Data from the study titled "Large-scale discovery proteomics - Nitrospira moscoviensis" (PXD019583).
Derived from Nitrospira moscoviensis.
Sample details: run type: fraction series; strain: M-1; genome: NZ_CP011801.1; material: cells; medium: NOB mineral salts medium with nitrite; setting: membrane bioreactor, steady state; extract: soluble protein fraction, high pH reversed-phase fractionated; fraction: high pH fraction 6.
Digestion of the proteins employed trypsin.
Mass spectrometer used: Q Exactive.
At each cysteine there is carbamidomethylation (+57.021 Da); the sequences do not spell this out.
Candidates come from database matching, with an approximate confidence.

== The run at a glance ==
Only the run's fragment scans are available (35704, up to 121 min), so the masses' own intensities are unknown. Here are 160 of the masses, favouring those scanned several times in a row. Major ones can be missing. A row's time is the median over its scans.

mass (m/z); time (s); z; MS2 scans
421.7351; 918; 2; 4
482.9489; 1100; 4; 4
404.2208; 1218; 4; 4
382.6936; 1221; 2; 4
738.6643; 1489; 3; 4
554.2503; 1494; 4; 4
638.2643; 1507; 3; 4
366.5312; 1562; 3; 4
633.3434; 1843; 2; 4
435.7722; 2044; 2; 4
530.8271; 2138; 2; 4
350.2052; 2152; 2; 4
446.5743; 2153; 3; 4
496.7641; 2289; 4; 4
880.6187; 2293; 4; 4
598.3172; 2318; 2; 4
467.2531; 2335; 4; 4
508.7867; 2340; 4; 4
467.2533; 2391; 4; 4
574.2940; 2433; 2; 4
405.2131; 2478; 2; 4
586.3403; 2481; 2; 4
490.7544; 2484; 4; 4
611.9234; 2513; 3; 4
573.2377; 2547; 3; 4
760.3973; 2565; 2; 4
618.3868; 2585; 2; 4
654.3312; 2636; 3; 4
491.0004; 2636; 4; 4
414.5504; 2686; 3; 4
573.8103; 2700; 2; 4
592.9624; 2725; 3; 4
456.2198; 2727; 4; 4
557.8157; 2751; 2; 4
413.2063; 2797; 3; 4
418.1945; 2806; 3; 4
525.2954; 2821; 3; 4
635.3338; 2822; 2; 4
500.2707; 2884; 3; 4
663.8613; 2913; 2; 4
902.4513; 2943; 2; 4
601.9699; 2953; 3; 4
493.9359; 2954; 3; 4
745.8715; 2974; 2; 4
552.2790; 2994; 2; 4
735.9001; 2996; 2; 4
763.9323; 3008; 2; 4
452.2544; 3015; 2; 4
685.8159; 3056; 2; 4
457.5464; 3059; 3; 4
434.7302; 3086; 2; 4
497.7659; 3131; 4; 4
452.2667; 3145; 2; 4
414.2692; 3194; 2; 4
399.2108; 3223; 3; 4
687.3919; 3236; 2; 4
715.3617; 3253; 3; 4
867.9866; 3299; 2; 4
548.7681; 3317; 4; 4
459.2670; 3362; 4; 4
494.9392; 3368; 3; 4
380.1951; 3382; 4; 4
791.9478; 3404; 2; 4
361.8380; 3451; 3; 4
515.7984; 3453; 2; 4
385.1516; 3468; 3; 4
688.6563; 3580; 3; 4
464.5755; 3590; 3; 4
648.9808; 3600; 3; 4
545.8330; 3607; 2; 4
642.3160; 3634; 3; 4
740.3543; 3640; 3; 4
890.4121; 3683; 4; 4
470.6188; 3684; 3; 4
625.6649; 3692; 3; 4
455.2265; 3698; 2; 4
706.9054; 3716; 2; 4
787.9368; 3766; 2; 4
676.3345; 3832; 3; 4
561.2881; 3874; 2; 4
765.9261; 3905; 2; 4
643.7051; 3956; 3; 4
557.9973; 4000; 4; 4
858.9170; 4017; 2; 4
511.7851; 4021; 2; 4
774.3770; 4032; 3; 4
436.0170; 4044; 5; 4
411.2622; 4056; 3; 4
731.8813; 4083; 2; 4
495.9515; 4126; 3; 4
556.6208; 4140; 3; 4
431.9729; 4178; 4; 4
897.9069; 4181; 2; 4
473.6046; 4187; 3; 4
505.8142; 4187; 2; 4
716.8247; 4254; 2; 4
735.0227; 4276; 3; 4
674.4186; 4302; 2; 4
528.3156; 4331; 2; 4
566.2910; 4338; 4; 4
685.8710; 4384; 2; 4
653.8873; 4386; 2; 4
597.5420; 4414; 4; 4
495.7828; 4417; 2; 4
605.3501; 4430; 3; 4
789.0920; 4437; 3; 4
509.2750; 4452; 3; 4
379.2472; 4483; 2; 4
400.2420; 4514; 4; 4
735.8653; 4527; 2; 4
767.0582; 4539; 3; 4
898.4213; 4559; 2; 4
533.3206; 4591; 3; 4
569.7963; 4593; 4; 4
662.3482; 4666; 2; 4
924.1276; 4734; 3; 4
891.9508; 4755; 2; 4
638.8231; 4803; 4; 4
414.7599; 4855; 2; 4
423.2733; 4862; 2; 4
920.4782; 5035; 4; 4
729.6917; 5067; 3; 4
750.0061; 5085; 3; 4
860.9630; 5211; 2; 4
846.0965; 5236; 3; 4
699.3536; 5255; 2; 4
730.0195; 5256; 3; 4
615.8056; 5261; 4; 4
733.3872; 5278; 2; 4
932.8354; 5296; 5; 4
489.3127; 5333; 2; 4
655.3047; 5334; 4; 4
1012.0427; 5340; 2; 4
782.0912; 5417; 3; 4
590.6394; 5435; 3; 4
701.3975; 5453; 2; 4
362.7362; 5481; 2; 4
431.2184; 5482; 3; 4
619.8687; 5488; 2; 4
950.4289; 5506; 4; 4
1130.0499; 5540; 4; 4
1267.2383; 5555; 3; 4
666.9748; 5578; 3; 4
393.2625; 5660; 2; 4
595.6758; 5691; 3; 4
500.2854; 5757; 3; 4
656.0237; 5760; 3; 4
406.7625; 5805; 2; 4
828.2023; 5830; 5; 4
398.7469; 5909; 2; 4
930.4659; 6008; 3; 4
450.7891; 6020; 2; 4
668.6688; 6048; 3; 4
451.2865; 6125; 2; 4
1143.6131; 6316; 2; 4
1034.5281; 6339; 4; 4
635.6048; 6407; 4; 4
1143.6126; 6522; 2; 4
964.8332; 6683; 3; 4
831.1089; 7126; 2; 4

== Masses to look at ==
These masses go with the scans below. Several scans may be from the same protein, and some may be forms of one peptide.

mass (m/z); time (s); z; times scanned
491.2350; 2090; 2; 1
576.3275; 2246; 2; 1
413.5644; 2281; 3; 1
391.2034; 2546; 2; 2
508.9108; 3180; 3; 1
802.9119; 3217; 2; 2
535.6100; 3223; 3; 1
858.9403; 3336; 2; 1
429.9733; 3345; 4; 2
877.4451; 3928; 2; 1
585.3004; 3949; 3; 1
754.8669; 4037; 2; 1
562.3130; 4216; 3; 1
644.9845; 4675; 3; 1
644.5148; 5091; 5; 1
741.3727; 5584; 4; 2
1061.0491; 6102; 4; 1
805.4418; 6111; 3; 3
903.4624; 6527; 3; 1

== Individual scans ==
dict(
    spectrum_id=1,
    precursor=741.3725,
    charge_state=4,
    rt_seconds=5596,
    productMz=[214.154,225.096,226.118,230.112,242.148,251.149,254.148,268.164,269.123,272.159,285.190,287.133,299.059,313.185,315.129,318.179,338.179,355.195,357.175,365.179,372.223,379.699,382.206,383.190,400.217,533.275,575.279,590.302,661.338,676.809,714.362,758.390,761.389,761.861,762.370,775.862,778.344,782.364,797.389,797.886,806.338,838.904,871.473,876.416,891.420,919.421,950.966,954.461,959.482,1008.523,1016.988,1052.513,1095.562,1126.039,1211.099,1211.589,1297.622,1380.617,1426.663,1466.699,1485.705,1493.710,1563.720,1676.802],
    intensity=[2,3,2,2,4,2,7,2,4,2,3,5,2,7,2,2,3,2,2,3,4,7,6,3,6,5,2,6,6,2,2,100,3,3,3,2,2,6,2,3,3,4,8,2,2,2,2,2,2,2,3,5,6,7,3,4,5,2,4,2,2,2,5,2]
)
Fragment annotation: 533.28: y4; 590.30: y5; 661.34: y6; 758.39: y7; 379.70: y7^2; 871.47: y8; 1008.52: y9; 1095.56: y10; 1297.62: y12; 1426.66: y13; 1563.72: y14; 782.36: y14^2; 1676.80: y15; 838.90: y15^2; 959.48: y17^2; 1016.99: y18^2; 1052.51: y19^2; 1126.04: y20^2; 1211.10: y22^2; 313.19: b3; 400.22: b4; 950.97: y17-NH3^2; 382.21: b4-H2O; 383.19: b4-NH3; 285.19: a3; 372.22: a4; 214.15: internal-QL-CO; 225.10: internal-SH; 226.12: internal-PAG; 230.11: internal-SAA; 242.15: internal-QL; 251.15: internal-LH; 254.15: internal-LSA-H2O; 272.16: internal-LSA; 287.13: internal-SAAG; 315.13: internal-ADQ; 318.18: internal-GLF; 338.18: internal-SHI; 357.18: internal-DQI
Top candidate: AQLSAAGLFADQILHESDSHIPAGATWR
P(correct): 0.99
Protein: Glutathionylspermidine synthase pre-ATP-grasp-like domain-containing protein (NITMOv2_4077, A0A0K2GHR0)

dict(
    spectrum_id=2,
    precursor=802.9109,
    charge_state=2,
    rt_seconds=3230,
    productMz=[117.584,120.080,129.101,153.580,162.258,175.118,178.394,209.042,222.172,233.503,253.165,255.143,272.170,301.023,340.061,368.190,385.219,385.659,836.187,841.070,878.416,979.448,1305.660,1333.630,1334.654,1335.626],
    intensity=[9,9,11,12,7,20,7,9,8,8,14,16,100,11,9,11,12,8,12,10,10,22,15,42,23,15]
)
Fragment annotation: 175.12: y1; 272.17: y2; 878.42: y7; 979.45: y8; 1335.63: y12; 385.22: b3; 1333.63: b12; 255.14: y2-NH3; 253.17: b2-NH3; 368.19: b3-NH3; 1305.66: a12; 120.08: imm(F)
Top candidate: LRDAGLTAFCVEPR
P(correct): 0.90
Protein: Glutathionylspermidine synthase pre-ATP-grasp-like domain-containing protein (NITMOv2_4077, A0A0K2GHR0)

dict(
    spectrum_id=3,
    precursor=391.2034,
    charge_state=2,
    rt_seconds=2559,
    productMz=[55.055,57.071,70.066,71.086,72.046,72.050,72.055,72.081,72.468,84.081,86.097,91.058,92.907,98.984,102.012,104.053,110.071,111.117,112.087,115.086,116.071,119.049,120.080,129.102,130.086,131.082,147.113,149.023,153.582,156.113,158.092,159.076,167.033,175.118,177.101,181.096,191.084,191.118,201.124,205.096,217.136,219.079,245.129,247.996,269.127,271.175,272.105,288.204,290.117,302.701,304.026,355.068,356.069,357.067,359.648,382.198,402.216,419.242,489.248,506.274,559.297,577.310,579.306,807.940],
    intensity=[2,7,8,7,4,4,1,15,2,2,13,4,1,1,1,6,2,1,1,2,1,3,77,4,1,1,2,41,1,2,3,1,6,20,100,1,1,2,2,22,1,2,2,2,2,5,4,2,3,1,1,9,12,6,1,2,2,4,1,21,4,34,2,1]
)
Fragment annotation: 175.12: y1; 288.20: y2; 419.24: y3; 506.27: y4; 577.31: y5; 205.10: b2; 158.09: y1-NH3; 271.18: y2-NH3; 402.22: y3-NH3; 489.25: y4-NH3; 245.13: y4-NH3^2; 559.30: y5-H2O; 177.10: a2; 382.20: p-H2O^2; 131.08: internal-AS-CO; 159.08: internal-AS; 191.08: internal-SM-CO; 219.08: internal-SM; 272.11: internal-ASM-H2O; 290.12: internal-ASM; 86.10: imm(L/I); 104.05: imm(M); 112.09: imm(R-NH3); 120.08: imm(F)
Top candidate: GFASMLR
P(correct): 0.99
Protein: Glutathionylspermidine synthase pre-ATP-grasp-like domain-containing protein (NITMOv2_4077, A0A0K2GHR0)

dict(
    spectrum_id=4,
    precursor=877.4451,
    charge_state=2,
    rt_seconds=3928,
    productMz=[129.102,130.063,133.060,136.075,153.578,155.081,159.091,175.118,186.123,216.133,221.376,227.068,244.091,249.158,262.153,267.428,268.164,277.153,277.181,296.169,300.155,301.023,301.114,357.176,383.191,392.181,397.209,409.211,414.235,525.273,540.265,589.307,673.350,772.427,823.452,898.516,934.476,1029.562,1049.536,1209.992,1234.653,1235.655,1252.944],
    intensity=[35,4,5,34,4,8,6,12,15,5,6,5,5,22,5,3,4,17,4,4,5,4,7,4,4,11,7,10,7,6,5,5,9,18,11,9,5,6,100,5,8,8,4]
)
Fragment annotation: 175.12: y1; 262.15: y2; 409.21: y3; 540.27: y4; 823.45: y7; 1049.54: y9; 525.27: y9^2; 1234.65: y11; 277.15: b2; 392.18: b3; 673.35: b12^2; 934.48: y8-H2O; 249.16: a2; 186.12: internal-GK; 244.09: internal-DQ; 300.16: internal-EGL; 301.11: internal-DQG; 357.18: internal-LDQ; 136.08: imm(Y); 1235.66: y11+i
Top candidate: YLDQGKPEGLIMFSR
P(correct): 0.99
Protein: Glutathionylspermidine synthase pre-ATP-grasp-like domain-containing protein (NITMOv2_4077, A0A0K2GHR0)

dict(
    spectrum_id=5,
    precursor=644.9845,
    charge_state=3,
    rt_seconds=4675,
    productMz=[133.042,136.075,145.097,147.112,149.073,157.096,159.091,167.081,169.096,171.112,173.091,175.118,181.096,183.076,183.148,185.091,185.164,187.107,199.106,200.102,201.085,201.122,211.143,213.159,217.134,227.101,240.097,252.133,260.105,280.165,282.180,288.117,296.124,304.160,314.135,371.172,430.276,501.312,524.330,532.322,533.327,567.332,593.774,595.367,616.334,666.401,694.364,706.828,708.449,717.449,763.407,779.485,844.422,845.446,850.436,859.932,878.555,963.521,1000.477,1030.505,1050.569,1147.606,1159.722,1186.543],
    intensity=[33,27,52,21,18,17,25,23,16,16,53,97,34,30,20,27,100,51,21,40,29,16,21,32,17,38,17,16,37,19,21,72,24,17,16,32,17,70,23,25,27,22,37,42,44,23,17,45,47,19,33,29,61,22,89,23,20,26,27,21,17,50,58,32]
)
Fragment annotation: 175.12: y1; 430.28: y4; 501.31: y5; 616.33: y6; 763.41: y7; 850.44: y8; 963.52: y9; 1147.61: y11; 200.10: b2; 183.08: b2-NH3; 296.12: internal-SEP-H2O; 314.14: internal-SEP; 371.17: internal-PLC; 133.04: imm(C(cam))
Top candidate: AQSEPLCPSLSFDAALAR
P(correct): 0.99
Protein: Glutathionylspermidine synthase pre-ATP-grasp-like domain-containing protein (NITMOv2_4077, A0A0K2GHR0)
Probably mixed in: TADVDPTAPALVIVGHVVR (3+, m/z 644.03): 173.09: b2; 288.12: b3; 567.33: y5; 666.40: y6; 779.49: y7; 878.56: y8; 1159.72: y11

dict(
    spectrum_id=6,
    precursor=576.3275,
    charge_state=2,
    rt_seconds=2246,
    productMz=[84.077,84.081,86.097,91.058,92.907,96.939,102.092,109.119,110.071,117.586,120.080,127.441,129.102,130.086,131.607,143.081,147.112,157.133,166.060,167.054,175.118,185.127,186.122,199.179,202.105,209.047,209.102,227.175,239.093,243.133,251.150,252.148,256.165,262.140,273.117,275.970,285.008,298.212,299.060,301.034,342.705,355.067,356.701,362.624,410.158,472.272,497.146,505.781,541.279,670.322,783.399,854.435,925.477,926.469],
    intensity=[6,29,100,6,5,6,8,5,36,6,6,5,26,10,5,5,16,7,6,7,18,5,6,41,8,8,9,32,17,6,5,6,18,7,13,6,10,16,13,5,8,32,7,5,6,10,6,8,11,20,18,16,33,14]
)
Fragment annotation: 175.12: y1; 541.28: y5; 670.32: y6; 783.40: y7; 854.44: y8; 925.48: y9; 227.18: b2; 298.21: b3; 262.14: y5-H2O^2; 199.18: a2; 143.08: internal-AA; 157.13: internal-LA-CO; 185.13: internal-LA; 209.10: internal-AH; 243.13: internal-IE; 256.17: internal-LAA; 86.10: imm(L/I); 110.07: imm(H)
Top candidate: ILAAIESAAHR
P(correct): 0.99
Protein: Uncharacterized protein (NITMOv2_3329, A0A0K2GGG9)

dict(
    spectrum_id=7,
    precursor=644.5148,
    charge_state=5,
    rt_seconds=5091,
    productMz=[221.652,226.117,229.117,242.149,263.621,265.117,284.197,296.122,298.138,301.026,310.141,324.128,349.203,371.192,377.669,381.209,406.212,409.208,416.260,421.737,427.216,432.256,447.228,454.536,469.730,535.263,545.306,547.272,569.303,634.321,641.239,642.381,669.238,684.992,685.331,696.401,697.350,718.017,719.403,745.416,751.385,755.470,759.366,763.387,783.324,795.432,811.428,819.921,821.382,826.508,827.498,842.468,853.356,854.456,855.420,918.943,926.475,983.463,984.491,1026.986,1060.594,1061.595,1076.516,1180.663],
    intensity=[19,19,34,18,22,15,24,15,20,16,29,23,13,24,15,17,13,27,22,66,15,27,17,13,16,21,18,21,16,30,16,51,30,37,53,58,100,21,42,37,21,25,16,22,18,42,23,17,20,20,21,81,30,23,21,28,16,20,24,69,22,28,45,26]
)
Fragment annotation: 697.35: y11^2; 918.94: y15^2; 983.46: y16^2; 1026.99: y17^2; 684.99: y17^3; 1076.52: y18^2; 718.02: y18^3; 324.13: b3; 669.24: b6; 853.36: b8; 641.24: a6; 284.20: internal-AIV; 685.33: y17^3+i
Top candidate: GEHQGCIAIVVSEEAKDYRPEMTWLAAR selected as M+2
P(correct): 0.90
Protein: Glutathionylspermidine synthase pre-ATP-grasp-like domain-containing protein (NITMOv2_4077, A0A0K2GHR0)

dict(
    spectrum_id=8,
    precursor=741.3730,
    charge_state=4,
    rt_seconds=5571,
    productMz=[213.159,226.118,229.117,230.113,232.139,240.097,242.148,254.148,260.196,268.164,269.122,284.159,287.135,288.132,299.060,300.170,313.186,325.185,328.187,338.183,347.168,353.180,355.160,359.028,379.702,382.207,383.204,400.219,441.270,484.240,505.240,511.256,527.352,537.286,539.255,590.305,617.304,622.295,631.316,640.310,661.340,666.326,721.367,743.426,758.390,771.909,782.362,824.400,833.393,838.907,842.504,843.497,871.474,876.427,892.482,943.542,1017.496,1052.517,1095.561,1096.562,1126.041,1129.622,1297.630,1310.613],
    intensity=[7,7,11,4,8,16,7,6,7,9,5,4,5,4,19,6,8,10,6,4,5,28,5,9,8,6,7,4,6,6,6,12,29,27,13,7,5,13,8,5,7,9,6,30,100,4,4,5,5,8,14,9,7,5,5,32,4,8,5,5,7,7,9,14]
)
Same precursor as scan 1 and at about the same time. Shared peaks include that scan's y7^2, y8, y10, y12, y14^2, y15^2, y19^2 and y20^2.
Fragment annotation: 590.31: y5; 661.34: y6; 758.39: y7; 379.70: y7^2; 871.47: y8; 1095.56: y10; 1297.63: y12; 782.36: y14^2; 838.91: y15^2; 1052.52: y19^2; 1126.04: y20^2; 313.19: b3; 400.22: b4; 640.31: y12-H2O^2; 382.21: b4-H2O; 226.12: internal-PAG; 230.11: internal-SAA; 242.15: internal-AGL; 287.14: internal-SAAG; 338.18: internal-SHI; 1096.56: y10+i
Top candidate: AQLSAAGLFADQILHESDSHIPAGATWR
P(correct): 0.90
Protein: Glutathionylspermidine synthase pre-ATP-grasp-like domain-containing protein (NITMOv2_4077, A0A0K2GHR0)

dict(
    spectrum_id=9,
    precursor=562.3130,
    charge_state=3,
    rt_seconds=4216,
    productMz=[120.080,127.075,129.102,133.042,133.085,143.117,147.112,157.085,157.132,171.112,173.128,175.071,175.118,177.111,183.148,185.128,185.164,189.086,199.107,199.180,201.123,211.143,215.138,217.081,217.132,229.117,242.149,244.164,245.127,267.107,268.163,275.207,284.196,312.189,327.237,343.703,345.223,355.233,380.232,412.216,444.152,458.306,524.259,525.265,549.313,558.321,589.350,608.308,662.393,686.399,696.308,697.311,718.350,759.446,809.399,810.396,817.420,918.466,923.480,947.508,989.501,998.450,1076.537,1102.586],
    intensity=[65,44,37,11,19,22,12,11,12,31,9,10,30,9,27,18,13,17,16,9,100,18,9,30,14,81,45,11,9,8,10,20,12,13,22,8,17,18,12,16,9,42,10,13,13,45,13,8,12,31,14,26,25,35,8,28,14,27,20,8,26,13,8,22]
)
Fragment annotation: 147.11: y1; 275.21: y2; 558.32: y5; 718.35: y6; 817.42: y7; 918.47: y8; 989.50: y9; 1102.59: y10; 229.12: b2; 129.10: y1-H2O; 201.12: a2; 242.15: internal-LAG; 284.20: internal-GIL; 355.23: internal-LAGI; 412.22: internal-PADK; 444.15: internal-CPAD; 133.04: imm(C(cam))
Top candidate: VELAGILATVCPADKK
P(correct): 0.99
Protein: Glutathionylspermidine synthase pre-ATP-grasp-like domain-containing protein (NITMOv2_4077, A0A0K2GHR0)
Probably mixed in: VEELHEFNPMLGLR (3+, m/z 561.95): 175.12: y1; 345.22: y3; 458.31: y4; 686.40: y6; 947.51: y8; 998.45: b8

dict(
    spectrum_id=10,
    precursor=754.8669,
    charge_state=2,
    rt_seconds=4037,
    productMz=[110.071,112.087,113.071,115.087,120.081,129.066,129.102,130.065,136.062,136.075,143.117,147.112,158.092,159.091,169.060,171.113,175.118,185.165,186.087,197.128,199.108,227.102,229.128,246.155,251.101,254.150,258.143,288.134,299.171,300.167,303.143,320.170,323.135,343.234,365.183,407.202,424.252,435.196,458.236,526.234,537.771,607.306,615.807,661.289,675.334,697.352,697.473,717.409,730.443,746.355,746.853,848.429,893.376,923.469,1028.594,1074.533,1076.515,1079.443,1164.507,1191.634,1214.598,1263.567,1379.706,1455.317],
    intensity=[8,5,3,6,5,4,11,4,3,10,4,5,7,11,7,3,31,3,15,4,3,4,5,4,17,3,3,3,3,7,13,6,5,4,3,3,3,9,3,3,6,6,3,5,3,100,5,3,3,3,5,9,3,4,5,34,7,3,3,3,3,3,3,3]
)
Fragment annotation: 175.12: y1; 246.16: y2; 717.41: y6; 848.43: y7; 1074.53: y9; 537.77: y9^2; 697.35: y11^2; 435.20: b3; 661.29: b5; 893.38: b7; 1079.44: b8; 1263.57: b10; 158.09: y1-NH3; 229.13: y2-NH3; 300.17: y3-NH3; 607.31: y10-NH3^2; 251.10: a2; 407.20: a3; 746.36: p-NH3^2; 199.11: internal-PE-CO; 227.10: internal-PE; 288.13: internal-TW; 320.17: internal-YR; 112.09: imm(R-NH3); 136.08: imm(Y); 159.09: imm(W); 746.85: p-NH3^2+i
Top candidate: DYRPEMTWLAAR
P(correct): 0.99
Protein: Glutathionylspermidine synthase pre-ATP-grasp-like domain-containing protein (NITMOv2_4077, A0A0K2GHR0)

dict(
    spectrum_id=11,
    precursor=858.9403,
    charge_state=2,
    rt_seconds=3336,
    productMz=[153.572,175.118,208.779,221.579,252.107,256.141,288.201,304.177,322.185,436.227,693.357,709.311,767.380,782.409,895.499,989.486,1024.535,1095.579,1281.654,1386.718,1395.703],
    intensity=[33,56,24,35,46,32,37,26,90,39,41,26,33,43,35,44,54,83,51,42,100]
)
Fragment annotation: 175.12: y1; 288.20: y2; 782.41: y6; 895.50: y7; 1024.54: y8; 1095.58: y9; 1281.65: y10; 1395.70: y11; 322.19: b3; 436.23: b4; 304.18: b3-H2O; 252.11: internal-HN
Top candidate: ALHNWAELHVEELR
P(correct): 0.99
Protein: Putative HTH-type transcriptional regulator YtfH (NITMOv2_1944, A0A0K2GBN6)

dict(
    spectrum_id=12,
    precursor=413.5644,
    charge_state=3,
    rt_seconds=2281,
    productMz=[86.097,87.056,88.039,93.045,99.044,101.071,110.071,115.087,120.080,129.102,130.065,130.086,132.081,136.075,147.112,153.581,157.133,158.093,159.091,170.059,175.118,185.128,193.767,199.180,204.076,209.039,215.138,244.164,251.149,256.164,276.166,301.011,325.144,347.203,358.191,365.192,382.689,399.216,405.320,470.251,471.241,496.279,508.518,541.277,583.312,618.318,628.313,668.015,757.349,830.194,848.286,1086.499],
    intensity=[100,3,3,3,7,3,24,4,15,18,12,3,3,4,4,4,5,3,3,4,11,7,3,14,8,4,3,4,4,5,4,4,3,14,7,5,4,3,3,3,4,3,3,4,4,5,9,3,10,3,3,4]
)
Fragment annotation: 399.22: y3; 470.25: y4; 541.28: y5; 628.31: y6; 757.35: y7; 471.24: y9^2; 88.04: y1-H2O; 199.18: a2; 157.13: internal-LA-CO; 185.13: internal-LA; 256.16: internal-LAA; 86.10: imm(L/I); 110.07: imm(H)
Top candidate: ILAAIESAAHRS
P(correct): 0.99
Protein: Uncharacterized protein (NITMOv2_3329, A0A0K2GGG9)

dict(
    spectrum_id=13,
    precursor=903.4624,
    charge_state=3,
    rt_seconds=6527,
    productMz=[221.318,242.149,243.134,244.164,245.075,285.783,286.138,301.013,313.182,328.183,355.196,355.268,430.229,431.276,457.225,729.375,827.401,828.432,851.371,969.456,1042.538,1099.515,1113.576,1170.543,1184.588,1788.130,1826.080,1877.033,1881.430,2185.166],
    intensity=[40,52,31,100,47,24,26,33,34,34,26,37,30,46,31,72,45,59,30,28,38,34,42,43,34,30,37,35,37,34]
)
Fragment annotation: 244.16: y2; 430.23: y4; 729.38: y7; 828.43: y8; 1042.54: y10; 1113.58: y11; 1184.59: y12; 328.18: b3; 457.23: b4; 1099.52: b10; 1170.54: b11; 355.20: y3-H2O; 242.15: internal-IQ; 243.13: internal-EL; 245.08: internal-DE; 286.14: internal-LGD
Top candidate: LVDELGDLEDAIQLAADVVGIEGEPK
P(correct): 0.90
Protein: Putative Peptidase S49, signal peptide peptidase SppA (NITMOv2_0360, A0A0K2G741)

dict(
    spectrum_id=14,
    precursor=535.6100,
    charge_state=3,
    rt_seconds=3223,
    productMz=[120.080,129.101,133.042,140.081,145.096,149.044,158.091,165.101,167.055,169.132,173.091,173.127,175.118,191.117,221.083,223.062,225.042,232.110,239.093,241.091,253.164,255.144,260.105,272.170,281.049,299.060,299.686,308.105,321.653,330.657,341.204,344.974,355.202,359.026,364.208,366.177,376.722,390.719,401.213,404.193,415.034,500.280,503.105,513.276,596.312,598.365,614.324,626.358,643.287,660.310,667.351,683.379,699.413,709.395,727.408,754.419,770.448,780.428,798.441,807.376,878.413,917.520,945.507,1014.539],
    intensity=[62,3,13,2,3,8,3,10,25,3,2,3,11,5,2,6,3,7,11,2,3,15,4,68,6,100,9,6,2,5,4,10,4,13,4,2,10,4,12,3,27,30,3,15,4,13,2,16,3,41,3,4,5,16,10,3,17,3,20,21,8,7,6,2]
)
The same neutral mass as scan 2, in a different charge state and at about the same time. The peaks in common include that scan's y1, y2 and y7.
Fragment annotation: 175.12: y1; 272.17: y2; 401.21: y3; 500.28: y4; 660.31: y5; 330.66: y5^2; 807.38: y6; 404.19: y6^2; 878.41: y7; 513.28: b5; 626.36: b6; 727.41: b7; 364.21: b7^2; 798.44: b8; 945.51: b9; 158.09: y1-NH3; 255.14: y2-NH3; 643.29: y5-NH3; 321.65: y5-H2O^2; 253.16: b2-NH3; 709.40: b7-H2O; 355.20: b7-H2O^2; 780.43: b8-H2O; 390.72: b8-H2O^2; 598.37: a6; 699.41: a7; 770.45: a8; 917.52: a9; 145.10: internal-TA-CO; 173.09: internal-TA; 232.11: internal-CV-CO; 260.11: internal-CV; 308.11: internal-FC; 120.08: imm(F); 133.04: imm(C(cam))
Top candidate: LRDAGLTAFCVEPR
P(correct): 0.99
Protein: Glutathionylspermidine synthase pre-ATP-grasp-like domain-containing protein (NITMOv2_4077, A0A0K2GHR0)

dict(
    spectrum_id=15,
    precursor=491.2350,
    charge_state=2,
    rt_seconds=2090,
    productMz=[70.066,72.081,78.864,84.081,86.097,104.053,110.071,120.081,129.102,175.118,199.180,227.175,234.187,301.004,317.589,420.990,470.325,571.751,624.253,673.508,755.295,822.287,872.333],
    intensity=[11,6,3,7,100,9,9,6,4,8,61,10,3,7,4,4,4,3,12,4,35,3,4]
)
Fragment annotation: 175.12: y1; 624.25: y5; 755.30: y6; 227.18: b2; 199.18: a2; 86.10: imm(L/I); 104.05: imm(M)
Top candidate: LIMGCTMR
P(correct): 0.90
Protein: Uncharacterized protein (NITMOv2_3329, A0A0K2GGG9)

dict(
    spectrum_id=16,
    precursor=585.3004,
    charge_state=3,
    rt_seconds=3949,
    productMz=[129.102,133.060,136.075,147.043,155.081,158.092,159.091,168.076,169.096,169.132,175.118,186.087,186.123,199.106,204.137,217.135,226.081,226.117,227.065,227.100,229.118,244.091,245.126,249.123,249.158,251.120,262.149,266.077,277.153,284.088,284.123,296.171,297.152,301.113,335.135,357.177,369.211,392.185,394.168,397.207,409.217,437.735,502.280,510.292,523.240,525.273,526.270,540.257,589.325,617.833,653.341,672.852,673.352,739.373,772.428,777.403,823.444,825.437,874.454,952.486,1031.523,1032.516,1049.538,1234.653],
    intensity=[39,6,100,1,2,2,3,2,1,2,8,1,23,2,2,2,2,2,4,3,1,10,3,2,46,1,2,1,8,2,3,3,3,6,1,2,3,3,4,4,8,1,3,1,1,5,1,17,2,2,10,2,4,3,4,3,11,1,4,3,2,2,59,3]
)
Same neutral mass as scan 4, at another charge and at about the same time. The peaks in common include scan 4's y1, y2, y3, y4, y7, y9, y9^2 and y11.
Fragment annotation: 175.12: y1; 262.15: y2; 409.22: y3; 540.26: y4; 653.34: y5; 823.44: y7; 952.49: y8; 1049.54: y9; 525.27: y9^2; 589.33: y10^2; 1234.65: y11; 617.83: y11^2; 739.37: y13^2; 277.15: b2; 158.09: y1-NH3; 245.13: y2-NH3; 1031.52: y9-H2O; 1032.52: y9-NH3; 672.85: y12-H2O^2; 249.16: a2; 186.09: internal-QG; 186.12: internal-GK; 199.11: internal-PE-CO; 227.10: internal-PE; 229.12: internal-LD; 244.09: internal-DQ; 284.12: internal-PEG; 301.11: internal-DQG; 357.18: internal-LDQ; 397.21: internal-PEGL; 510.29: internal-PEGLI; 136.08: imm(Y)
Top candidate: YLDQGKPEGLIMFSR
P(correct): 0.99
Protein: Glutathionylspermidine synthase pre-ATP-grasp-like domain-containing protein (NITMOv2_4077, A0A0K2GHR0)

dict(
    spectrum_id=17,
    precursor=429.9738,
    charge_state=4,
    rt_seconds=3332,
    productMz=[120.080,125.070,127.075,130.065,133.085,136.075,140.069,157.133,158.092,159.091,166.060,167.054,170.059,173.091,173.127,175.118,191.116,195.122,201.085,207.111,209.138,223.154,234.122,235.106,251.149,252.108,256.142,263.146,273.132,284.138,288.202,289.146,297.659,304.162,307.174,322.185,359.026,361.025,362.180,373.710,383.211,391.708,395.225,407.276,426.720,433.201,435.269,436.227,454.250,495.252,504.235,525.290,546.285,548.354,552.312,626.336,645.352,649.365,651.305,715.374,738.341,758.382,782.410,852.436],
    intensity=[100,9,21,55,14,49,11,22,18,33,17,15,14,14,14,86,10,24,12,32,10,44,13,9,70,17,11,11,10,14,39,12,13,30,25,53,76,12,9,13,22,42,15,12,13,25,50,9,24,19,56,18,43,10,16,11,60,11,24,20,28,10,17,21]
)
Same neutral mass as scan 11, in a different charge state and at about the same time. Recurring here: that scan's b3, b4, y1, y2 and y6.
Fragment annotation: 175.12: y1; 288.20: y2; 546.29: y4; 645.35: y5; 782.41: y6; 391.71: y6^2; 322.19: b3; 436.23: b4; 158.09: y1-NH3; 157.13: a2; 159.09: imm(W)
Top candidate: ALHNWAELHVEELR
P(correct): 0.99
Protein: Putative HTH-type transcriptional regulator YtfH (NITMOv2_1944, A0A0K2GBN6)
Probably mixed in: HIALISFAEER (3+, m/z 429.23): 251.15: b2; 433.20: y3; 435.27: b4; 504.24: y4; 548.35: b5; 651.31: y5; 738.34: y6

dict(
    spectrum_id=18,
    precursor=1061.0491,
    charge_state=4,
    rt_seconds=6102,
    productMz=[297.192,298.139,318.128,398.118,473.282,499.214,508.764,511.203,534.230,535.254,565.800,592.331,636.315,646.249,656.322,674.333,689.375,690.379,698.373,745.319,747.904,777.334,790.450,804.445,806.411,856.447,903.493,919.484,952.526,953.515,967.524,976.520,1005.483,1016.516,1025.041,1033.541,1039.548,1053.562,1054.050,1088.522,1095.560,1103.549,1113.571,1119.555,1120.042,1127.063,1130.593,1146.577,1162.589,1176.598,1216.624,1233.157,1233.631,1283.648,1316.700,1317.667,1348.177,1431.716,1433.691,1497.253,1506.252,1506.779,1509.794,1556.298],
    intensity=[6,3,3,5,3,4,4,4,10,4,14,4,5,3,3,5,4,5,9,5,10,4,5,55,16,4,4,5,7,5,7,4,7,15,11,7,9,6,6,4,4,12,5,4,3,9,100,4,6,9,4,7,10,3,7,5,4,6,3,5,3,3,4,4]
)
Fragment annotation: 636.32: y6; 806.41: y8; 976.52: y10; 1033.54: y11; 1130.59: y12; 565.80: y12^2; 1316.70: y14; 1431.72: y15; 534.23: b4; 592.33: b10^2; 698.37: b12^2; 747.90: b13^2; 804.45: b14^2; 903.49: b16^2; 967.52: b17^2; 1025.04: b18^2; 1127.06: b20^2; 1176.60: b21^2; 1233.16: b22^2; 1283.65: b23^2; 1348.18: b24^2; 1016.52: y11-NH3; 508.76: y11-NH3^2; 1113.57: y12-NH3; 1497.25: b27-NH3^2; 499.21: internal-PTQDG; 646.25: internal-PTQDGM(ox)
Top candidate: FRDDLPAVIRPDVIPTQDGM(ox)VITELDSVPGGIGLTAAMSR selected as M+2
P(correct): 0.99
Protein: Glutathionylspermidine synthase pre-ATP-grasp-like domain-containing protein (NITMOv2_4077, A0A0K2GHR0)

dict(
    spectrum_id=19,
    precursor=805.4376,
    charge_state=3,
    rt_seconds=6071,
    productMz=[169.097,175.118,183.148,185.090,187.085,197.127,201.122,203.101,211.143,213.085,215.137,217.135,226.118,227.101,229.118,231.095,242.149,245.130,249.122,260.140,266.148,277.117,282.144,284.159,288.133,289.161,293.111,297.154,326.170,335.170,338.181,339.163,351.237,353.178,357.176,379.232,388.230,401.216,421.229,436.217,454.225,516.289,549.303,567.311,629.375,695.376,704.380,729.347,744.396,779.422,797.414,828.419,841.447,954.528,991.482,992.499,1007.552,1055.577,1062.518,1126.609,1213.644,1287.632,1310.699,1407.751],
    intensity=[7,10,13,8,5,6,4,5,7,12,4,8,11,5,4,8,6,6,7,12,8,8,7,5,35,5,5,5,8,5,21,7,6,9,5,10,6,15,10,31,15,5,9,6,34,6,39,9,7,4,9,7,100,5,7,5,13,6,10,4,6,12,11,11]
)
Fragment annotation: 175.12: y1; 289.16: y3; 388.23: y4; 516.29: y5; 629.38: y6; 744.40: y7; 841.45: y8; 421.23: y8^2; 954.53: y9; 1055.58: y10; 1126.61: y11; 1213.64: y12; 1310.70: y13; 1407.75: y14; 704.38: y14^2; 288.13: b2; 401.22: b3; 797.41: b7; 1007.55: b9; 695.38: y14-H2O^2; 260.14: a2; 169.10: internal-PA; 183.15: internal-PI-CO; 185.09: internal-PS; 197.13: internal-TI-H2O; 201.12: internal-LD-CO; 211.14: internal-PI; 213.09: internal-DP; 215.14: internal-TI; 229.12: internal-LD; 242.15: internal-LQ; 266.15: internal-PAP; 282.14: internal-PPS; 326.17: internal-LDP; 353.18: internal-PPSA; 357.18: internal-DLQ; 379.23: internal-PAPI; 454.23: internal-PDLQ; 567.31: internal-PPSATI
Top candidate: TWLLDPAPIPPSATIPDLQVGGR
P(correct): 0.99
Protein: Glutathionylspermidine synthase pre-ATP-grasp-like domain-containing protein (NITMOv2_4077, A0A0K2GHR0)

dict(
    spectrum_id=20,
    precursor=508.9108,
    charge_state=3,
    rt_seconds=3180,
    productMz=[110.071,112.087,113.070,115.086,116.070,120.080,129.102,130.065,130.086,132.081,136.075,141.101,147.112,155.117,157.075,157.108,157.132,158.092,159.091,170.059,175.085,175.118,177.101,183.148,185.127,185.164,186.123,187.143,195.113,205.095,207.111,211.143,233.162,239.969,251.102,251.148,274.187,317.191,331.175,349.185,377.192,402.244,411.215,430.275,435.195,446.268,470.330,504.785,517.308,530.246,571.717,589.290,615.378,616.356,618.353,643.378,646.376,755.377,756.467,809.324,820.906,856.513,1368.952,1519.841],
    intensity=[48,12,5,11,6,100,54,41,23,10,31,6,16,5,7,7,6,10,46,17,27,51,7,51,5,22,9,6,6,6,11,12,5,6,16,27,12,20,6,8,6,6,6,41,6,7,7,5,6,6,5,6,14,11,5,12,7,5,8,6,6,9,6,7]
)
Fragment annotation: 175.12: y1; 317.19: y3; 430.28: y4; 616.36: y5; 435.20: b3; 157.11: y1-H2O; 158.09: y1-NH3; 251.10: a2; 112.09: imm(R-NH3); 136.08: imm(Y); 159.09: imm(W)
Top candidate: DYRPEM(ox)TWLAAR
P(correct): 0.90
Protein: Glutathionylspermidine synthase pre-ATP-grasp-like domain-containing protein (NITMOv2_4077, A0A0K2GHR0)

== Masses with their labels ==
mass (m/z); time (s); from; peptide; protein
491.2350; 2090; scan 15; LIMGCTMR; Uncharacterized protein (A0A0K2GGG9)
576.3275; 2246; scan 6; ILAAIESAAHR; Uncharacterized protein (A0A0K2GGG9)
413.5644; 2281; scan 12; ILAAIESAAHRS; Uncharacterized protein (A0A0K2GGG9)
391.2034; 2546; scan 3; GFASMLR; Glutathionylspermidine synthase pre-ATP-grasp-like domain-containing protein (A0A0K2GHR0)
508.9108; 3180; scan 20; DYRPEM(ox)TWLAAR; Glutathionylspermidine synthase pre-ATP-grasp-like domain-containing protein (A0A0K2GHR0)
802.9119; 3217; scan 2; LRDAGLTAFCVEPR; Glutathionylspermidine synthase pre-ATP-grasp-like domain-containing protein (A0A0K2GHR0)
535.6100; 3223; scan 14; LRDAGLTAFCVEPR; Glutathionylspermidine synthase pre-ATP-grasp-like domain-containing protein (A0A0K2GHR0)
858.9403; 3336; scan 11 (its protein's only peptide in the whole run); ALHNWAELHVEELR; Putative HTH-type transcriptional regulator YtfH (A0A0K2GBN6) (rests on one peptide)
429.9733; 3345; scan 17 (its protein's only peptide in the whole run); ALHNWAELHVEELR; Putative HTH-type transcriptional regulator YtfH (A0A0K2GBN6) (rests on one peptide)
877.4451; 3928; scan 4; YLDQGKPEGLIMFSR; Glutathionylspermidine synthase pre-ATP-grasp-like domain-containing protein (A0A0K2GHR0)
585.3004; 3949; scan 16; YLDQGKPEGLIMFSR; Glutathionylspermidine synthase pre-ATP-grasp-like domain-containing protein (A0A0K2GHR0)
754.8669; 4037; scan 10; DYRPEMTWLAAR; Glutathionylspermidine synthase pre-ATP-grasp-like domain-containing protein (A0A0K2GHR0)
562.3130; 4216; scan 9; VELAGILATVCPADKK; Glutathionylspermidine synthase pre-ATP-grasp-like domain-containing protein (A0A0K2GHR0)
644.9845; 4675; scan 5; AQSEPLCPSLSFDAALAR; Glutathionylspermidine synthase pre-ATP-grasp-like domain-containing protein (A0A0K2GHR0)
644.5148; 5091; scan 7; GEHQGCIAIVVSEEAKDYRPEMTWLAAR selected as M+2; Glutathionylspermidine synthase pre-ATP-grasp-like domain-containing protein (A0A0K2GHR0)
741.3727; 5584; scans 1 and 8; AQLSAAGLFADQILHESDSHIPAGATWR; Glutathionylspermidine synthase pre-ATP-grasp-like domain-containing protein (A0A0K2GHR0)
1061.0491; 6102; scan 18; FRDDLPAVIRPDVIPTQDGM(ox)VITELDSVPGGIGLTAAMSR selected as M+2; Glutathionylspermidine synthase pre-ATP-grasp-like domain-containing protein (A0A0K2GHR0)
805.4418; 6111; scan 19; TWLLDPAPIPPSATIPDLQVGGR; Glutathionylspermidine synthase pre-ATP-grasp-like domain-containing protein (A0A0K2GHR0)
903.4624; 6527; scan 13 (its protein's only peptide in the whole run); LVDELGDLEDAIQLAADVVGIEGEPK; Putative Peptidase S49, signal peptide peptidase SppA (A0A0K2G741) (rests on one peptide)

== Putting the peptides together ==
- Scans 1, 2, 3, 4, 5, 7, 8, 9, 10, 14, 16, 18, 19 and 20: 10 peptides of Glutathionylspermidine synthase pre-ATP-grasp-like domain-containing protein (NITMOv2_4077, A0A0K2GHR0). These scans cover residues 2-19, 25-52, 101-115, 119-158, 183-189, 193-234, 331-353 and 458-473 of its 491 residues.
- Scans 6, 12 and 15: 3 peptides of Uncharacterized protein (NITMOv2_3329, A0A0K2GGG9). These scans cover residues 25-32 and 76-87 of its 87 residues.